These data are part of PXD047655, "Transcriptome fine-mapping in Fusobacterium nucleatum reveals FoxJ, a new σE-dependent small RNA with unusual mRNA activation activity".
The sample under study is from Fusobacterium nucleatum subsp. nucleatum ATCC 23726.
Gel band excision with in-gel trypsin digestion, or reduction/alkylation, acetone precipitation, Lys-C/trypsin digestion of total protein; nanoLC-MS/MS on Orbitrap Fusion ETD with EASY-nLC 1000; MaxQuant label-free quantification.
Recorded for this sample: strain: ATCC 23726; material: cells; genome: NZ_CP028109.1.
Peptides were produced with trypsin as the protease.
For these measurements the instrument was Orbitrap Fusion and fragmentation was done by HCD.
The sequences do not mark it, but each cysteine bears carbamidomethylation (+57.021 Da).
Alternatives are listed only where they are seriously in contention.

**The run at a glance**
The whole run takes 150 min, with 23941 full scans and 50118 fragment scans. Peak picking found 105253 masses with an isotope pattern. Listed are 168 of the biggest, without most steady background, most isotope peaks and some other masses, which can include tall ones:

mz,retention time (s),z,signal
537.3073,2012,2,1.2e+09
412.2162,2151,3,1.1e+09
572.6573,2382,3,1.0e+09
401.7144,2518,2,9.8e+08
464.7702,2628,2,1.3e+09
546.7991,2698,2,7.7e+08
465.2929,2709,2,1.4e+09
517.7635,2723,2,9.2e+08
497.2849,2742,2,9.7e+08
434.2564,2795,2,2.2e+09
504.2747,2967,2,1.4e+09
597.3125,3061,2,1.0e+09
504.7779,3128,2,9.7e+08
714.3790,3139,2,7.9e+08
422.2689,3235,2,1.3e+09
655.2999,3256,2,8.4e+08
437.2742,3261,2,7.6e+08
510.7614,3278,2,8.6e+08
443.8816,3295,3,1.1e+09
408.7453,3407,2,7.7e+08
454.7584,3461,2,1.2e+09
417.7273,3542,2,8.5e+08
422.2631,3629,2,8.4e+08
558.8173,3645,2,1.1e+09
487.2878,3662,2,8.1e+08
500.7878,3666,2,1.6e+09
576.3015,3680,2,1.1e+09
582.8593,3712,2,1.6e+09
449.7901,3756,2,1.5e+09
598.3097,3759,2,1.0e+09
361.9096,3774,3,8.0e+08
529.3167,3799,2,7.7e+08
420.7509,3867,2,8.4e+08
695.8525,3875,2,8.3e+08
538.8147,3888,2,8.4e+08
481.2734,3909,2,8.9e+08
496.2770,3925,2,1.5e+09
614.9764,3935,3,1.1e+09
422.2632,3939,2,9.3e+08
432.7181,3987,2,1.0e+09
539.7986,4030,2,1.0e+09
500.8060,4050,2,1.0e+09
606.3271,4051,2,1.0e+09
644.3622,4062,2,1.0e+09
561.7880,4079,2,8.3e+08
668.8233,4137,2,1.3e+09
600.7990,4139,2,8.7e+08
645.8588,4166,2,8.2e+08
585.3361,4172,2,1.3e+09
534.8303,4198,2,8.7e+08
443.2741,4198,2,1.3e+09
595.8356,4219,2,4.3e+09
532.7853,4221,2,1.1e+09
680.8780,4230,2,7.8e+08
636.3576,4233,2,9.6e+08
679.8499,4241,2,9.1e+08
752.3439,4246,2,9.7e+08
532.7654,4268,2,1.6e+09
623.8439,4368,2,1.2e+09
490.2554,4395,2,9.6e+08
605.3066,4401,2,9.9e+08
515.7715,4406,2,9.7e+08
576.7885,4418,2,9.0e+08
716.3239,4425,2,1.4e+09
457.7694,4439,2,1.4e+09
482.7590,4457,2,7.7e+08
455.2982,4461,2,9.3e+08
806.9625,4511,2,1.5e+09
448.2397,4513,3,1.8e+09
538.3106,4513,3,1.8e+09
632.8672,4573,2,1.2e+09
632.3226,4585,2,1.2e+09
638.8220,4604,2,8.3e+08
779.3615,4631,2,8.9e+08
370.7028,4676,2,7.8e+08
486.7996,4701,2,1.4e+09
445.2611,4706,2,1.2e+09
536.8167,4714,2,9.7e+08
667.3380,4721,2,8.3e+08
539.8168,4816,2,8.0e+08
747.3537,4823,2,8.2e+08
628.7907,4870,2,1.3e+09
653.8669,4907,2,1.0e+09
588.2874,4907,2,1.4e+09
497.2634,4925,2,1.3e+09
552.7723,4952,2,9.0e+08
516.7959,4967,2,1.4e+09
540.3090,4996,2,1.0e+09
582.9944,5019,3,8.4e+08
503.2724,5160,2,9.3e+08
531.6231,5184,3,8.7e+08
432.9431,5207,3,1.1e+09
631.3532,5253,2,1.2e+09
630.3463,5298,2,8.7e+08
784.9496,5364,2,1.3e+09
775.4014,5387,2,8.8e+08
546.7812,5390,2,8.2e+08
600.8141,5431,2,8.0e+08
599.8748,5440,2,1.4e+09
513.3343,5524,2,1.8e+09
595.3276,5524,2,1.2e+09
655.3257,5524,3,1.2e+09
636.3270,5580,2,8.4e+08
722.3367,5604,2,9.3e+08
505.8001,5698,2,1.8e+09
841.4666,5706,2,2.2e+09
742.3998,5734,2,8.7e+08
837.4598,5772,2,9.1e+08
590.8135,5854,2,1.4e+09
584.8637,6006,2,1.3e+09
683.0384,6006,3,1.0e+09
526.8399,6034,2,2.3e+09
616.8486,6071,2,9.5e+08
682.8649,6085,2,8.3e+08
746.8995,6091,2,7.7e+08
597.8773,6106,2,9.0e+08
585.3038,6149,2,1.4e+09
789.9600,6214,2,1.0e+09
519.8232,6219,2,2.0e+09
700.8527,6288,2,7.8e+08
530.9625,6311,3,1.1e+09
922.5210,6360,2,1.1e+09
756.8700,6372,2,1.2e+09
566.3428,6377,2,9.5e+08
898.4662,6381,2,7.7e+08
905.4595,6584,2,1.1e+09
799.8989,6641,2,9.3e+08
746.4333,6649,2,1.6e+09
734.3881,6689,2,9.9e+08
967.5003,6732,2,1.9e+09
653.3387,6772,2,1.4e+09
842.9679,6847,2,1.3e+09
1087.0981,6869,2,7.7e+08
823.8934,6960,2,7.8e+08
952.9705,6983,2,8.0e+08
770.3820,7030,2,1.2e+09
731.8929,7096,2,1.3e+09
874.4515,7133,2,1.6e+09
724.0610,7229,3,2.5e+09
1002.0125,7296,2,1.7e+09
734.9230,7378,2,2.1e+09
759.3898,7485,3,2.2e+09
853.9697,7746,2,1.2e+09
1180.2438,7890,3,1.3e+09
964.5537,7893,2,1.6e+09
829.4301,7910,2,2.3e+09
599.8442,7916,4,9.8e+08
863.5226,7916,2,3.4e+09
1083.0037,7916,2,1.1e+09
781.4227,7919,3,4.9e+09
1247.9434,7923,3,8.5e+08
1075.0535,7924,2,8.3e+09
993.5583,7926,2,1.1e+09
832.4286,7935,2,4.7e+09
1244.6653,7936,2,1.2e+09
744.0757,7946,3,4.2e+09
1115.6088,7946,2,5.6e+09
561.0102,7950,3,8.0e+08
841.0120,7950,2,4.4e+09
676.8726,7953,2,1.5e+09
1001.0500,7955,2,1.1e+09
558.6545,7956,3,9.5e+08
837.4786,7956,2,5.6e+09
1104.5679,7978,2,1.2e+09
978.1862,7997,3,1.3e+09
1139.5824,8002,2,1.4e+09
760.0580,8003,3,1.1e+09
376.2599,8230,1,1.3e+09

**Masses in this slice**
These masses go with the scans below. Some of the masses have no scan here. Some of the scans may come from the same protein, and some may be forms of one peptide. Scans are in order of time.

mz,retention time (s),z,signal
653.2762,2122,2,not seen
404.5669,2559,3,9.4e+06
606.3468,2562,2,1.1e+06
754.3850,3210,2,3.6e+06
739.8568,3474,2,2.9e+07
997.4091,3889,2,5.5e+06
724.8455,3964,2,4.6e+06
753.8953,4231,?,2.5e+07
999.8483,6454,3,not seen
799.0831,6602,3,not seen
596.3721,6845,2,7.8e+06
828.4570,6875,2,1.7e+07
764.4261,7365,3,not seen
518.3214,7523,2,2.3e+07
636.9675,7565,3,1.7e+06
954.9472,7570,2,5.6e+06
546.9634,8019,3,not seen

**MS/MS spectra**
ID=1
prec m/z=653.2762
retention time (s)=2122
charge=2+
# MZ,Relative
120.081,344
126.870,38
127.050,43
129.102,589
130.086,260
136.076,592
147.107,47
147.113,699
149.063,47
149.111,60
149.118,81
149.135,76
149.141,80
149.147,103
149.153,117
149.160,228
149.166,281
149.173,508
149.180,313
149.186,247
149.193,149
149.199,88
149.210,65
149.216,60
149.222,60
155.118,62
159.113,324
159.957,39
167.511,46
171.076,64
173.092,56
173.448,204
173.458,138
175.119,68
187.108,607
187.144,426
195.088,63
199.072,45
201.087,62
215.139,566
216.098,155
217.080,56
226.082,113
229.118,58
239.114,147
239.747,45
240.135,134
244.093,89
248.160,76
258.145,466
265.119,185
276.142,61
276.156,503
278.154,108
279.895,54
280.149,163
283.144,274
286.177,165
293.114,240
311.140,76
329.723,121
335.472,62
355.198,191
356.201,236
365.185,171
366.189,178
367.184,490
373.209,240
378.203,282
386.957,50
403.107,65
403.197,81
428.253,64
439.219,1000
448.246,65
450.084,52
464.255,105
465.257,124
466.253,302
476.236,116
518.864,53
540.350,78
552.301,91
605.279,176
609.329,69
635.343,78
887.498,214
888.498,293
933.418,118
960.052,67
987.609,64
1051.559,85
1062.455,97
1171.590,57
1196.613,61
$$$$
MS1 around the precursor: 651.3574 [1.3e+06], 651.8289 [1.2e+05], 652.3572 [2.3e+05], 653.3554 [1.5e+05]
Candidate: NEEDNVEAEEK, probability 99%
Annotated peaks: 147.113 is y1 +K; 276.156 is y2 +E; 476.236 is y4 +AE; 605.279 is y5 +E; 933.418 is y8 +DNV; 1062.455 is y9 +E; 244.093 is b2 +NE; 129.102 is y1-H2O; 130.086 is y1-NH3; 258.145 is y2-H2O; 226.082 is b2-H2O; 216.098 is a2

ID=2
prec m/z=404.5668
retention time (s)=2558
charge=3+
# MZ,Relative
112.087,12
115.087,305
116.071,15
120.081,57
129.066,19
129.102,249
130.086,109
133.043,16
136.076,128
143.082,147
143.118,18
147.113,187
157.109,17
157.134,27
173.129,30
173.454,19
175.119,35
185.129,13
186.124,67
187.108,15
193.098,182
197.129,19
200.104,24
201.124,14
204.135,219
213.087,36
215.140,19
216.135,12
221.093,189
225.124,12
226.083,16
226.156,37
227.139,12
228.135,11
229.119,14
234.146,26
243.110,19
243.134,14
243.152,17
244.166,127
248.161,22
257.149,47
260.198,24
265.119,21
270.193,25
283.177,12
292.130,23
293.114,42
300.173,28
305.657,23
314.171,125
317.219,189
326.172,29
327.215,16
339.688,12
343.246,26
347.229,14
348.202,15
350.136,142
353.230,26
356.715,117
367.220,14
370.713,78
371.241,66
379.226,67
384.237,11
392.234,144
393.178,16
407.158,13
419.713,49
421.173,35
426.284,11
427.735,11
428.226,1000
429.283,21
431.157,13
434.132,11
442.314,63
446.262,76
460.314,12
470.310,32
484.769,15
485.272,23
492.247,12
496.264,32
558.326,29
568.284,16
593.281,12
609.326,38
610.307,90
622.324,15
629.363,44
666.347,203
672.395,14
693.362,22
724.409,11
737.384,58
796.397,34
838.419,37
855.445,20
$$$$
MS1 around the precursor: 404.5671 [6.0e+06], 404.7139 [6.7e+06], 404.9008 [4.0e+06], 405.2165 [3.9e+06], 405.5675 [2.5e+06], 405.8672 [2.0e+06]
Candidate: RRAENLDIPK, probability 99%
Annotated peaks: 147.113 is y1 +K; 244.166 is y2 +P; 157.109 is b2 2+ +RR; 257.149 is b4 2+ +AE; 314.171 is b5 2+ +N; 370.713 is b6 2+ +L; 855.445 is b7 +D; 428.226 is b7 2+; 484.769 is b8 2+ +I; 129.102 is y1-H2O; 130.086 is y1-NH3; 226.156 is y2-H2O; 227.139 is y2-NH3; 367.220 is b3-NH3; 496.264 is b4-NH3; 609.326 is b5-H2O; 610.307 is b5-NH3; 305.657 is b5-NH3 2+; 838.419 is b7-NH3; 419.713 is b7-NH3 2+; 326.172 is internal-DIP; 112.087 is immonium R-NH3

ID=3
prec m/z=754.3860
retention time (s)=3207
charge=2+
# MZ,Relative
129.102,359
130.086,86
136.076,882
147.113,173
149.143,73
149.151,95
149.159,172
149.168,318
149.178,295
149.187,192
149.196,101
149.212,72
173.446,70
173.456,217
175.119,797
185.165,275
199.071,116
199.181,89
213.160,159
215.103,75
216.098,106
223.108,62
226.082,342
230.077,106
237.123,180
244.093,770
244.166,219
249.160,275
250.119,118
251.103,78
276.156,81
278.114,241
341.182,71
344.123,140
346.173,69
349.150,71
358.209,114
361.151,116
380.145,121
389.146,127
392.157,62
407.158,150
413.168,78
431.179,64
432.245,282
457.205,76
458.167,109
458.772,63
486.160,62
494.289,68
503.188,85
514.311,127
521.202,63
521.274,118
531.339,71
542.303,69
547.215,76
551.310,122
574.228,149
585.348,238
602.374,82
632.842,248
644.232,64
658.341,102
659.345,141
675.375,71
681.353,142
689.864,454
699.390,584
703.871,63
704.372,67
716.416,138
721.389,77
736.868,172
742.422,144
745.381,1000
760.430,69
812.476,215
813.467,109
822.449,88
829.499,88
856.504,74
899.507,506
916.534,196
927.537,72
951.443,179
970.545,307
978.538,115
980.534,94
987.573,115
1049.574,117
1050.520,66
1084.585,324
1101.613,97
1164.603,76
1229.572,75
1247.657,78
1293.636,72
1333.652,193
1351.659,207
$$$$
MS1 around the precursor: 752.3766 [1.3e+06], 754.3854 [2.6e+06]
Candidate: ENYNASINASIRR, probability 99%
Annotated peaks: 175.119 is y1 +R; 531.339 is y4 +SIR; 602.374 is y5 +A; 716.416 is y6 +N; 829.499 is y7 +I; 916.534 is y8 +S; 458.772 is y8 2+; 987.573 is y9 +A; 494.289 is y9 2+; 1101.613 is y10 +N; 551.310 is y10 2+; 632.842 is y11 2+ +Y; 689.864 is y12 2+ +N; 244.093 is b2 +EN; 407.158 is b3 +Y; 521.202 is b4 +N; 1333.652 is b12; 514.311 is y4-NH3; 585.348 is y5-NH3; 699.390 is y6-NH3; 812.476 is y7-NH3; 899.507 is y8-NH3; 970.545 is y9-NH3; 1084.585 is y10-NH3; 542.303 is y10-H2O 2+; 1247.657 is y11-NH3; 681.353 is y12-NH3 2+; 226.082 is b2-H2O; 389.146 is b3-H2O; 503.188 is b4-H2O; 574.228 is b5-H2O; 216.098 is a2; 745.381 is p-H2O 2+; 250.119 is internal-NY-CO; 278.114 is internal-NY; 349.150 is internal-YNA; 392.157 is internal-NYN; 136.076 is immonium Y
Probable second peptide in the scan: VLEDAGVFKRDEK, charge 2, m/z 753.40; its peaks: 147.113 is y1; 213.160 is b2; 276.156 is y2; 675.375 is y5; 822.449 is y6; 978.538 is y8; 1049.574 is y9; 1164.603 is y10

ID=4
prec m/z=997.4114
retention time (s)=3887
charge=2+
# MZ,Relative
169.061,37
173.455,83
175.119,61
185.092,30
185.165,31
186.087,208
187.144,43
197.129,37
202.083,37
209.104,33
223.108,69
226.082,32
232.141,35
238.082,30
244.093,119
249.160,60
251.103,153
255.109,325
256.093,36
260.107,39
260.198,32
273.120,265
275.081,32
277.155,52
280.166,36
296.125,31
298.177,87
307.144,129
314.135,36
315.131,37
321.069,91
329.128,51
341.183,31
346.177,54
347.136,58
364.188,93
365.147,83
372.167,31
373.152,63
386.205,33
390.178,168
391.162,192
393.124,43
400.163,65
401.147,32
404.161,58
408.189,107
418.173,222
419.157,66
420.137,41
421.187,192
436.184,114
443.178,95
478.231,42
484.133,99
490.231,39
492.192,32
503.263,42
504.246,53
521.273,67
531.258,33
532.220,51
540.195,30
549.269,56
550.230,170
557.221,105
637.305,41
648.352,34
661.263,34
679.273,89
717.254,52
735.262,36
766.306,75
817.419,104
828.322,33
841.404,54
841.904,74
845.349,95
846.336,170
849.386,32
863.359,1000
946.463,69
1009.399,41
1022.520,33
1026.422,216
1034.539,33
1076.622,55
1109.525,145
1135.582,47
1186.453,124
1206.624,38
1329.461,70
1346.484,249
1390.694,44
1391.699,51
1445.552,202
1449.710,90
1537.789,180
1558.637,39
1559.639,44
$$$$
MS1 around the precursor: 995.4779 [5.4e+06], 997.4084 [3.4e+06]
Candidate: ANSYIVCCYPSEENCK, probability 99%
Annotated peaks: 307.144 is y2 +CK; 421.187 is y3 +N; 550.230 is y4 +E; 679.273 is y5 +E; 766.306 is y6 +S; 863.359 is y7 +P; 1026.422 is y8 +Y; 1186.453 is y9 +C; 1346.484 is y10 +C; 1445.552 is y11 +V; 1558.637 is y12 +I; 186.087 is b2 +AN; 273.120 is b3 +S; 436.184 is b4 +Y; 549.269 is b5 +I; 404.161 is y3-NH3; 532.220 is y4-H2O; 661.263 is y5-H2O; 845.349 is y7-H2O; 846.336 is y7-NH3; 1009.399 is y8-NH3; 1329.461 is y10-NH3; 169.061 is b2-NH3; 255.109 is b3-H2O; 256.093 is b3-NH3; 418.173 is b4-H2O; 419.157 is b4-NH3; 531.258 is b5-H2O; 408.189 is a4; 521.273 is a5; 185.092 is internal-PS; 202.083 is internal-NS; 223.108 is internal-SY-CO; 226.082 is internal-EN-H2O; 244.093 is internal-EN; 249.160 is internal-YI-CO; 251.103 is internal-SY; 260.107 is internal-VC; 275.081 is internal-NC; 277.155 is internal-YI; 296.125 is internal-PSE-H2O; 314.135 is internal-PSE; 321.069 is internal-CC; 346.177 is internal-SYI-H2O; 347.136 is internal-NSY-H2O; 364.188 is internal-SYI; 365.147 is internal-NSY; 420.137 is internal-VCC; 443.178 is internal-PSEE; 478.231 is internal-NSYI; 484.133 is internal-CCY; 557.221 is internal-PSEEN; 717.254 is internal-PSEENC; 1559.639 is y12 isotope

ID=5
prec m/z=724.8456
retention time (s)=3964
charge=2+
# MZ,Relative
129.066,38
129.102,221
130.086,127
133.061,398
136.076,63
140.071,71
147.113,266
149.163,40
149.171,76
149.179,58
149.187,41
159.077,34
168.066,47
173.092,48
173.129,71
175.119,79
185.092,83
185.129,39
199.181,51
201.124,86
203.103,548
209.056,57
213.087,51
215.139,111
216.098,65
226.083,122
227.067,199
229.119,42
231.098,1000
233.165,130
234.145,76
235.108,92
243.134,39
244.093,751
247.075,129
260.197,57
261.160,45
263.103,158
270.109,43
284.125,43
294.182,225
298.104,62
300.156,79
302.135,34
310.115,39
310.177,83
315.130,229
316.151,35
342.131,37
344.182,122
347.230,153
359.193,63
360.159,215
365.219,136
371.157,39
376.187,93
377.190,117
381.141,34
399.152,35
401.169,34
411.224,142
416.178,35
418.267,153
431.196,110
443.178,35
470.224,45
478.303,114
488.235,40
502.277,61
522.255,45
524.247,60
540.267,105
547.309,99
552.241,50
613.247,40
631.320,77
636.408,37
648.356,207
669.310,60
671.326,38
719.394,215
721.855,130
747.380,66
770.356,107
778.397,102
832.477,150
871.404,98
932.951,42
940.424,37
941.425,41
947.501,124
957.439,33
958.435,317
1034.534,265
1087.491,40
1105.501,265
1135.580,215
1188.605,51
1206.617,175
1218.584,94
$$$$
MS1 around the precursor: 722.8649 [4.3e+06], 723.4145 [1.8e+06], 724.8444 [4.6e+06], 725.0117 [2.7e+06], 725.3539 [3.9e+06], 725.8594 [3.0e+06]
Candidate: TEIFSTTEETYK, probability 99%
Annotated peaks: 147.113 is y1 +K; 310.177 is y2 +Y; 411.224 is y3 +T; 540.267 is y4 +E; 669.310 is y5 +E; 770.356 is y6 +T; 871.404 is y7 +T; 958.435 is y8 +S; 1105.501 is y9 +F; 1218.584 is y10 +I; 231.098 is b2 +TE; 344.182 is b3 +I; 129.102 is y1-H2O; 130.086 is y1-NH3; 522.255 is y4-H2O; 940.424 is y8-H2O; 1087.491 is y9-H2O; 213.087 is b2-H2O; 203.103 is a2; 136.076 is immonium Y; 941.425 is y8-H2O isotope
Probable second peptide in the scan: DQATSDLATEASLK, charge 2, m/z 725.36; its peaks: 244.093 is b2; 260.197 is y2; 315.130 is b3; 347.230 is y3; 416.178 is b4; 418.267 is y4; 547.309 is y5; 648.356 is y6; 719.394 is y7; 832.477 is y8; 947.501 is y9; 1034.534 is y10; 1135.580 is y11; 1206.617 is y12

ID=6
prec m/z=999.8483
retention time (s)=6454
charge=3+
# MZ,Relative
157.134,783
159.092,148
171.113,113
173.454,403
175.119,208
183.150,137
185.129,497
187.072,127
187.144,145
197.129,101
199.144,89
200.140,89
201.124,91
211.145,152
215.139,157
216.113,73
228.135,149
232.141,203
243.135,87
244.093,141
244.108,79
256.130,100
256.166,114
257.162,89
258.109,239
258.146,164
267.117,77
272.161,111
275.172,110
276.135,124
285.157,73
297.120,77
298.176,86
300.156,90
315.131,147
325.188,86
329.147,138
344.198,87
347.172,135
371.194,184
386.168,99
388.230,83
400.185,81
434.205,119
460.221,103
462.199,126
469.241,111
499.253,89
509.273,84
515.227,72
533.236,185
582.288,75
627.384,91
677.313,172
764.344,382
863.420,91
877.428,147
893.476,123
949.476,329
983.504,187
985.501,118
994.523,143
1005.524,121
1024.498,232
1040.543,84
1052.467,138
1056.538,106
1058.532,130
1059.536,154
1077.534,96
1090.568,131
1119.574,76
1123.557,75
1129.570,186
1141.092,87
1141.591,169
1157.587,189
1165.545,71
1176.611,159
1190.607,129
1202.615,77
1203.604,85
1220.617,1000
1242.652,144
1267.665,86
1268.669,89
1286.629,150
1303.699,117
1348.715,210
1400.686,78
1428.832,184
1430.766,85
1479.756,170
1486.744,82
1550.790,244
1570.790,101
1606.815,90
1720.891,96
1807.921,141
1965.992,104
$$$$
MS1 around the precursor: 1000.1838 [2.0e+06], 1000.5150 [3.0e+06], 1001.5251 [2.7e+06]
Candidate: no peptide assigned

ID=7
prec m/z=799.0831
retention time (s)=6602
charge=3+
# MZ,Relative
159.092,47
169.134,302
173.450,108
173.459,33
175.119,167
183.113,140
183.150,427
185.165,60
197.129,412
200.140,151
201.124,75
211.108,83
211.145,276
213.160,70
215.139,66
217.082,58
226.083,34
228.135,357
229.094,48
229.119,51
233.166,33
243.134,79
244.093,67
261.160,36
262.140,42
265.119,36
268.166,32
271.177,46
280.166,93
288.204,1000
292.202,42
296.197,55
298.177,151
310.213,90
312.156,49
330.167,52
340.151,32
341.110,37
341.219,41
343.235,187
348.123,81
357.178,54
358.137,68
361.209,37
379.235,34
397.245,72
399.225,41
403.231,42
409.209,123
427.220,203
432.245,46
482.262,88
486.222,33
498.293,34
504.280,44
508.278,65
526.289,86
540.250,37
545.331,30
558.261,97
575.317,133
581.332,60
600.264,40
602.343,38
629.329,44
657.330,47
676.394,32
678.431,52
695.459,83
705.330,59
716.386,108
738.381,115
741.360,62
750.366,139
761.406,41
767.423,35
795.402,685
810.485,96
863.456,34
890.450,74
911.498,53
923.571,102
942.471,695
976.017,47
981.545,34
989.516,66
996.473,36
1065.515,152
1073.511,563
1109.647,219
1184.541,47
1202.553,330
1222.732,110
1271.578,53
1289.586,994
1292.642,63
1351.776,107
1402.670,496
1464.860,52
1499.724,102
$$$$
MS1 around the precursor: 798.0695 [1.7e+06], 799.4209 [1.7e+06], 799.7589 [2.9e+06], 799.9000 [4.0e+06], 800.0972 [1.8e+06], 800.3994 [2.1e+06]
Candidate: RAIFNNFSDLNLVETDLAVDK selected as M+1, probability 90%
Annotated peaks: 262.140 is y2 +DK; 361.209 is y3 +V; 432.245 is y4 +A; 545.331 is y5 +L; 761.406 is y7 +TD; 890.450 is y8 +E; 989.516 is y9 +V; 602.343 is b5; 716.386 is b6 +N; 863.456 is b7 +F; 1065.515 is b9 +SD; 1292.642 is b11 +LN

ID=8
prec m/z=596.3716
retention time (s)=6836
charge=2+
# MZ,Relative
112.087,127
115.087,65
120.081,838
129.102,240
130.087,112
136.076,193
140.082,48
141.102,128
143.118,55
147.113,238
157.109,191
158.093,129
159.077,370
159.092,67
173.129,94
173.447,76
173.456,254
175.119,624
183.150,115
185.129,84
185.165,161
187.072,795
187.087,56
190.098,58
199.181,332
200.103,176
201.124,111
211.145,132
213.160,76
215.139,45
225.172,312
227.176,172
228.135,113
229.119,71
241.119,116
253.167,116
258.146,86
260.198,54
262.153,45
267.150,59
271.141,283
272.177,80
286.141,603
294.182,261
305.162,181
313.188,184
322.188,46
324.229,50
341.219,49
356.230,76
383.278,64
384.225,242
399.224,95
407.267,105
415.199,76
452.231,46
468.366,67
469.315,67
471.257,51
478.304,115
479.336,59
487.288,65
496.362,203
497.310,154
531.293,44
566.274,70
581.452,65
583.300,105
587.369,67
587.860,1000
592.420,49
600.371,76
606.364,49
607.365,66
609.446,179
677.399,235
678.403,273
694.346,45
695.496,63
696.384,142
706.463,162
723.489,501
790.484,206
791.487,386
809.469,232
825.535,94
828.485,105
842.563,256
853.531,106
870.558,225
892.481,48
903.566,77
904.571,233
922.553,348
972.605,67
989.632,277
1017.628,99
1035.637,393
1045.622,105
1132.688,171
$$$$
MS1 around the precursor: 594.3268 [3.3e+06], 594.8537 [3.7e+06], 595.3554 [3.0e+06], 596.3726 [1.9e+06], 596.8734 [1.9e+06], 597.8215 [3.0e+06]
Candidate: RLILLNFFR, probability 99%
Annotated peaks: 175.119 is y1 +R; 322.188 is y2 +F; 583.300 is y4 +NF; 696.384 is y5 +L; 809.469 is y6 +L; 922.553 is y7 +I; 1035.637 is y8 +L; 383.278 is b3 +RLI; 496.362 is b4 +L; 609.446 is b5 +L; 723.489 is b6 +N; 870.558 is b7 +F; 1017.628 is b8 +F; 157.109 is y1-H2O; 158.093 is y1-NH3; 305.162 is y2-NH3; 452.231 is y3-NH3; 566.274 is y4-NH3; 253.167 is b2-NH3; 479.336 is b4-NH3; 592.420 is b5-NH3; 706.463 is b6-NH3; 853.531 is b7-NH3; 468.366 is a4; 581.452 is a5; 695.496 is a6; 842.563 is a7; 989.632 is a8; 587.369 is p-H2O 2+; 587.860 is p-NH3 2+; 341.219 is internal-LLN; 112.087 is immonium R-NH3; 120.081 is immonium F

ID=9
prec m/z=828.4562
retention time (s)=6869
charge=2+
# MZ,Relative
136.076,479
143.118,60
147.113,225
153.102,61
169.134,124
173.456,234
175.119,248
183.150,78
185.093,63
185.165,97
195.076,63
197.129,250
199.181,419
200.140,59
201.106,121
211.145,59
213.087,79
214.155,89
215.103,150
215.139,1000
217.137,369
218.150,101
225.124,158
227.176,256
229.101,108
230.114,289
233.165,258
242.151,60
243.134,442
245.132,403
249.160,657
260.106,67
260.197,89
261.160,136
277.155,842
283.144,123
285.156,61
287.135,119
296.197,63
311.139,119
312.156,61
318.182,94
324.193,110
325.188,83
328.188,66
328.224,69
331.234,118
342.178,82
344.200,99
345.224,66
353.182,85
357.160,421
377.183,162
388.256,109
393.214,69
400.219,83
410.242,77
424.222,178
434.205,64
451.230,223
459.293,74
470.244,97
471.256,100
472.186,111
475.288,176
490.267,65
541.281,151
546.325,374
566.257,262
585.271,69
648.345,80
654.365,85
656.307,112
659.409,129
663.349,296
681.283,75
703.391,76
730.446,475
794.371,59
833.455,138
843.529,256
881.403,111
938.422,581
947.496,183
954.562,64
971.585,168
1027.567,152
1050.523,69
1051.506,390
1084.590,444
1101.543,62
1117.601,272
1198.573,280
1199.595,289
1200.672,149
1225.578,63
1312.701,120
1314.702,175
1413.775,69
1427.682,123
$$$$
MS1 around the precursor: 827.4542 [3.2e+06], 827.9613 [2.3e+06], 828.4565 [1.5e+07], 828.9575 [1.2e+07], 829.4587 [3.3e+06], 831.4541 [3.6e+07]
Candidate: EIVDPMQIAISQAIK, probability 99%
Annotated peaks: 147.113 is y1 +K; 260.197 is y2 +I; 331.234 is y3 +A; 459.293 is y4 +Q; 546.325 is y5 +S; 659.409 is y6 +I; 730.446 is y7 +A; 843.529 is y8 +I; 971.585 is y9 +Q; 1314.702 is y12 +DPM; 1413.775 is y13 +V; 243.134 is b2 +EI; 954.562 is y9-NH3; 225.124 is b2-H2O; 324.193 is b3-H2O; 215.139 is a2; 287.135 is internal-SQA; 312.156 is internal-VDP; 328.188 is internal-IVD; 357.160 is internal-PMQ; 400.219 is internal-AISQ; 470.244 is internal-PMQI; 472.186 is internal-DPMQ; 541.281 is internal-PMQIA; 654.365 is internal-PMQIAI
Probable second peptide in the scan: IYFIGINGIGMSGLAK, charge 2, m/z 827.46; its peaks: 218.150 is y2; 277.155 is b2; 388.256 is y4; 424.222 is b3; 475.288 is y5; 663.349 is y7; 833.455 is y9; 947.496 is y10; 1117.601 is y12

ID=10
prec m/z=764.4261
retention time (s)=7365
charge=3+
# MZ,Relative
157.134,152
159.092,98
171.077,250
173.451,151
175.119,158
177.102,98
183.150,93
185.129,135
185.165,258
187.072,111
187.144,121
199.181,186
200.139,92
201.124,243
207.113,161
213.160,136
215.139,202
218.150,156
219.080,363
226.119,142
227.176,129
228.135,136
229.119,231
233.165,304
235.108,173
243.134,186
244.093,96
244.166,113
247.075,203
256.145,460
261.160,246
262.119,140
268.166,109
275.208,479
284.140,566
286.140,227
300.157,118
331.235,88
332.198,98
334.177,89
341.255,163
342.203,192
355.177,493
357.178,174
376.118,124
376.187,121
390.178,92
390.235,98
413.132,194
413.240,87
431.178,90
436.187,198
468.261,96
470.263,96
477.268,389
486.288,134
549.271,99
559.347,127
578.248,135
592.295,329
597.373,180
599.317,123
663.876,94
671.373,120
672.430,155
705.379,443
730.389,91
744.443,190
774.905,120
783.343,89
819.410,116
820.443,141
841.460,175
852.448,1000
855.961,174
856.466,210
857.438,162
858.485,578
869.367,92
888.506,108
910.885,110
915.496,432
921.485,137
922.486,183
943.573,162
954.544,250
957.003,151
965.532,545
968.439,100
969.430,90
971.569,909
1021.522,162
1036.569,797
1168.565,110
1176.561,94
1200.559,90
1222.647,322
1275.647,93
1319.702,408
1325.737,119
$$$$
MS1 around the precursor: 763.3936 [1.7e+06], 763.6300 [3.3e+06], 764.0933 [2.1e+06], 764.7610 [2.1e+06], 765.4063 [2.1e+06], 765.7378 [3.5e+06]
Candidate: KLVQQFNLPWAIFLDSDKK selected as M+1, probability 99%
Annotated peaks: 275.208 is y2 +KK; 390.235 is y3 +D; 477.268 is y4 +S; 592.295 is y5 +D; 705.379 is y6 +L; 852.448 is y7 +F; 965.532 is y8 +I; 1036.569 is y9 +A; 1222.647 is y10 +W; 1319.702 is y11 +P; 341.255 is b3 +KLV; 597.373 is b5 +QQ; 744.443 is b6 +F; 858.485 is b7 +N; 971.569 is b8 +L; 486.288 is b8 2+; 1325.737 is b11 +PWA; 841.460 is b7-NH3; 954.544 is b8-NH3; 943.573 is a8; 332.198 is internal-AIF; 355.177 is internal-PWA; 376.187 is internal-FLD; 390.178 is internal-QFN; 431.178 is internal-LDSD; 468.261 is internal-LPWA; 159.092 is immonium W

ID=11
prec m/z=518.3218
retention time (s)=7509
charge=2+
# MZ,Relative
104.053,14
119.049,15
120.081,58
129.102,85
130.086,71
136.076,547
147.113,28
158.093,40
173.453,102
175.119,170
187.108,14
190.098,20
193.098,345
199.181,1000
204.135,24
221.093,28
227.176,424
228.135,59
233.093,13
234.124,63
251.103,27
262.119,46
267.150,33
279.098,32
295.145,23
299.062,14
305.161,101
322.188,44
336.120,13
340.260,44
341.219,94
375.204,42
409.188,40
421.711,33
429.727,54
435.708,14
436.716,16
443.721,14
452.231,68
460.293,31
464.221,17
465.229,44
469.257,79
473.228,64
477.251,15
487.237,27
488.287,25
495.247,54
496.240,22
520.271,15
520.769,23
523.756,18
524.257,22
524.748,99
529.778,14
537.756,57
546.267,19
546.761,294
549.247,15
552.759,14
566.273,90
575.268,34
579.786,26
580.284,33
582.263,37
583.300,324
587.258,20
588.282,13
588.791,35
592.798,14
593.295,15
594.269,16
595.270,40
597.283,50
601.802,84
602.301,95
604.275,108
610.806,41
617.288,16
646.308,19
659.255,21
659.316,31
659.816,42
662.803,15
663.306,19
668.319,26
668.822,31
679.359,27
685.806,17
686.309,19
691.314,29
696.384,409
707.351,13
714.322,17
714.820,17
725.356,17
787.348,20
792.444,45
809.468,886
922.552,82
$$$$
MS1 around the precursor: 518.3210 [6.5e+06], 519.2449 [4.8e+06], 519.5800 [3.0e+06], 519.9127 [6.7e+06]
Relative to scan 8, this peptide measures about 156.10 Da lighter. The peaks in common include scan 8's y1, y2, y4, y5, y6 and y7. Moved by the same mass: that scan's b3 to 227.176 (b2 here), b4 to 340.260 (b3 here).
Candidate: LILLNFFR, probability 98%
Annotated peaks: 175.119 is y1 +R; 322.188 is y2 +F; 469.257 is y3 +F; 583.300 is y4 +N; 696.384 is y5 +L; 809.468 is y6 +L; 922.552 is y7 +I; 227.176 is b2 +LI; 340.260 is b3 +L; 158.093 is y1-NH3; 305.161 is y2-NH3; 452.231 is y3-NH3; 566.273 is y4-NH3; 679.359 is y5-NH3; 792.444 is y6-NH3; 199.181 is a2; 228.135 is internal-LN; 234.124 is internal-NF-CO; 262.119 is internal-NF; 267.150 is internal-FF-CO; 295.145 is internal-FF; 341.219 is internal-LLN; 375.204 is internal-LNF; 409.188 is internal-NFF; 488.287 is internal-LLNF; 120.081 is immonium F

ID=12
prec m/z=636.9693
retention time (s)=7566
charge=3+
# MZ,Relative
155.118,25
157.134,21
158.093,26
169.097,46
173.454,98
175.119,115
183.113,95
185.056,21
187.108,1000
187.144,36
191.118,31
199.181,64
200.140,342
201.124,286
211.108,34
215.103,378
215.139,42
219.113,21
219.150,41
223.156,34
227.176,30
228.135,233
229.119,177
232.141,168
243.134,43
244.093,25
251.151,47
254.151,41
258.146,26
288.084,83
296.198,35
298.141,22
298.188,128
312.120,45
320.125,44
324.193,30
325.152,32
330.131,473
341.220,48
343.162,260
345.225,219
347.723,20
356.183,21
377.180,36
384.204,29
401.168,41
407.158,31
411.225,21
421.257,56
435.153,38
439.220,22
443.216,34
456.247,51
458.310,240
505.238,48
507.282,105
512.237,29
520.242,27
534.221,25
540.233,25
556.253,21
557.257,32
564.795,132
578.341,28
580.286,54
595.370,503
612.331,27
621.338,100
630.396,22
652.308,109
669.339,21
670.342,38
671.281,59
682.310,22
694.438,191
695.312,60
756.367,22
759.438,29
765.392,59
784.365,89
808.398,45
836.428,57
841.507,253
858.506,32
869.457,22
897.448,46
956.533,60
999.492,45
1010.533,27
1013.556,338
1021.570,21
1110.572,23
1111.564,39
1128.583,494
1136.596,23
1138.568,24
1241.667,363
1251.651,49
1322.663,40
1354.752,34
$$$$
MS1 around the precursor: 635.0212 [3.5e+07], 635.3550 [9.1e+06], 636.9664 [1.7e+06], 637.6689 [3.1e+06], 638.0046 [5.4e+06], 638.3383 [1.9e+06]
Candidate: LEEYFPMYALFQSDR, probability 90%
Annotated peaks: 175.119 is y1 +R; 377.180 is y3 +SD; 505.238 is y4 +Q; 652.308 is y5 +F; 765.392 is y6 +L; 836.428 is y7 +A; 999.492 is y8 +Y; 243.134 is b2 +LE; 682.310 is b5 +EYF; 158.093 is y1-NH3; 557.257 is y9-NH3 2+; 215.139 is a2
Probable second peptide in the scan: DVDLNILDGDFVHIIGR, charge 3, m/z 637.67; its peaks: 215.103 is b2; 232.141 is y2; 330.131 is b3; 345.225 is y3; 443.216 is b4; 458.310 is y4; 595.370 is y5; 670.342 is b6; 694.438 is y6; 841.507 is y7; 956.533 is y8; 1013.556 is y9; 1128.583 is y10; 1241.667 is y11; 1354.752 is y12

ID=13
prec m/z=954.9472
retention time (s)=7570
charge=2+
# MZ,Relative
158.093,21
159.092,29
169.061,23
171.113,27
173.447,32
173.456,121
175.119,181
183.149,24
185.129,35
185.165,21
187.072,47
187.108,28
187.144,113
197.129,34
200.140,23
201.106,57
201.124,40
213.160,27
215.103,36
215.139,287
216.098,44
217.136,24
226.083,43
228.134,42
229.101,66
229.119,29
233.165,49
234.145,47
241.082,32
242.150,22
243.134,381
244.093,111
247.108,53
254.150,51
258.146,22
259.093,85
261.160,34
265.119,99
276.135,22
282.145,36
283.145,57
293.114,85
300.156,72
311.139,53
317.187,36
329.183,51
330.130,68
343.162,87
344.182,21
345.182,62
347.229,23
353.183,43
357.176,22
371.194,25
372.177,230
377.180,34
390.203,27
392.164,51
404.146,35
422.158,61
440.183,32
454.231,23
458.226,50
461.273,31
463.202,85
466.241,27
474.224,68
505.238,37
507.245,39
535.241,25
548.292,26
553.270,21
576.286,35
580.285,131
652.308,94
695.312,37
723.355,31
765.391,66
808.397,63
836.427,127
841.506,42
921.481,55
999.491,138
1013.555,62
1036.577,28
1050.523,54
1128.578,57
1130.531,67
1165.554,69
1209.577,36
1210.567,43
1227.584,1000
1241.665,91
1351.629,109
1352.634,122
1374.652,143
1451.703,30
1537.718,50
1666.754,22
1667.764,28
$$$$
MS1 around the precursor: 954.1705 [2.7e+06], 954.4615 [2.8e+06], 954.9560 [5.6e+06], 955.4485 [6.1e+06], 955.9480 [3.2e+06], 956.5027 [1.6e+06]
Same neutral mass as scan 12, in a different charge state and at about the same time. Shared peaks include scan 12's b2, y1, y3, y4, y5, y6, y7 and y8.
Candidate: LEEYFPMYALFQSDR, probability 99%
Annotated peaks: 175.119 is y1 +R; 377.180 is y3 +SD; 505.238 is y4 +Q; 652.308 is y5 +F; 765.391 is y6 +L; 836.427 is y7 +A; 999.491 is y8 +Y; 1130.531 is y9 +M; 1227.584 is y10 +P; 1374.652 is y11 +F; 1537.718 is y12 +Y; 1666.754 is y13 +E; 243.134 is b2 +LE; 372.177 is b3 +E; 535.241 is b4 +Y; 158.093 is y1-NH3; 1209.577 is y10-H2O; 1210.567 is y10-NH3; 215.139 is a2; 344.182 is a3; 507.245 is a4; 185.129 is internal-AL; 201.106 is internal-PM-CO; 216.098 is internal-QS; 229.101 is internal-PM; 233.165 is internal-LF-CO; 241.082 is internal-EE-H2O; 259.093 is internal-EE; 261.160 is internal-LF; 265.119 is internal-EY-CO; 276.135 is internal-FQ; 283.145 is internal-YF-CO; 293.114 is internal-EY; 311.139 is internal-YF; 392.164 is internal-PMY; 404.146 is internal-EEY-H2O; 422.158 is internal-EEY; 440.183 is internal-EYF; 463.202 is internal-PMYA; 576.286 is internal-PMYAL; 723.355 is internal-PMYALF; 1667.764 is y13 isotope
Probable second peptide in the scan: TINEVWDEIIDNGFSR, charge 2, m/z 954.46; its peaks: 329.183 is b3; 458.226 is b4; 466.241 is y4; 580.285 is y5; 695.312 is y6; 808.397 is y7; 921.481 is y8; 1050.523 is y9; 1165.554 is y10; 1351.629 is y11

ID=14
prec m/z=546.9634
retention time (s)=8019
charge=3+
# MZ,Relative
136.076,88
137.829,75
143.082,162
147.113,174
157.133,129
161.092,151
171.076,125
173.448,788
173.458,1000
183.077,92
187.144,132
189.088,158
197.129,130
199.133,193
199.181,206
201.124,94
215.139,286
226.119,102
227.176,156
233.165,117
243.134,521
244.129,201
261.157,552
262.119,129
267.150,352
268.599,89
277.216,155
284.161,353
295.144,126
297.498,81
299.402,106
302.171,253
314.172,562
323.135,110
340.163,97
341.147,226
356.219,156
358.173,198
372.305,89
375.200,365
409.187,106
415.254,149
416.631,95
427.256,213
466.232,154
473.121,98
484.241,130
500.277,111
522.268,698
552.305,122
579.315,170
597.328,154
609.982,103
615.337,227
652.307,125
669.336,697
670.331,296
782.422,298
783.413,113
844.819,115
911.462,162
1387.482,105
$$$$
Candidate: STILEALEIFFNNK, probability 99%
Annotated peaks: 147.113 is y1 +K; 261.157 is y2 +N; 375.200 is y3 +N; 522.268 is y4 +F; 669.336 is y5 +F; 782.422 is y6 +I; 911.462 is y7 +E; 189.088 is b2 +ST; 302.171 is b3 +I; 415.254 is b4 +L; 615.337 is b6 +EA; 244.129 is y2-NH3; 358.173 is y3-NH3; 652.307 is y5-NH3; 171.076 is b2-H2O; 284.161 is b3-H2O; 597.328 is b6-H2O; 161.092 is a2; 314.172 is internal-LEA; 356.219 is internal-ILE; 409.187 is internal-FFN; 427.256 is internal-ILEA

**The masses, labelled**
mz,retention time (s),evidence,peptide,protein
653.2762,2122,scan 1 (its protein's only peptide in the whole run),NEEDNVEAEEK,Cobalamin adenosyltransferase-like domain-containing protein (D5RF32) (rests on one peptide)
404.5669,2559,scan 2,RRAENLDIPK,Uncharacterized protein (D5RDP4)
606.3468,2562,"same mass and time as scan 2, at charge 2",RRAENLDIPK,Uncharacterized protein (D5RDP4)
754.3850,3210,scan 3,ENYNASINASIRR,Uncharacterized protein (D5RDP4)
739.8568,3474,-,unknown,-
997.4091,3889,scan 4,ANSYIVCCYPSEENCK,Uncharacterized protein (D5RDP4)
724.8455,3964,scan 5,TEIFSTTEETYK,Uncharacterized protein (D5RDP4)
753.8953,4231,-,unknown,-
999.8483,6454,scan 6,unknown,-
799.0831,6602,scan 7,RAIFNNFSDLNLVETDLAVDK selected as M+1,Uncharacterized protein (D5RDP4)
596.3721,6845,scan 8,RLILLNFFR,Uncharacterized protein (D5RDP4)
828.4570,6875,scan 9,EIVDPMQIAISQAIK,Uncharacterized protein (D5RDP4)
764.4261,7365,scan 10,KLVQQFNLPWAIFLDSDKK selected as M+1,Uncharacterized protein (D5RDP4)
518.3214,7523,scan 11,LILLNFFR,Uncharacterized protein (D5RDP4)
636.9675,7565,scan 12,LEEYFPMYALFQSDR,Uncharacterized protein (D5RDP4)
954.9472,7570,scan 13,LEEYFPMYALFQSDR,Uncharacterized protein (D5RDP4)
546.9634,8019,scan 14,STILEALEIFFNNK,Uncharacterized protein (D5RDP4)

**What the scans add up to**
- Scans 2, 3, 4, 5, 7, 8, 9, 10, 11, 12, 13 and 14: 11 peptides of Uncharacterized protein (HMPREF0397_1329, D5RDP4). These scans cover residues 37-50, 120-135, 147-189, 199-213, 221-235, 309-317, 395-406 and 478-496 of its 602 residues.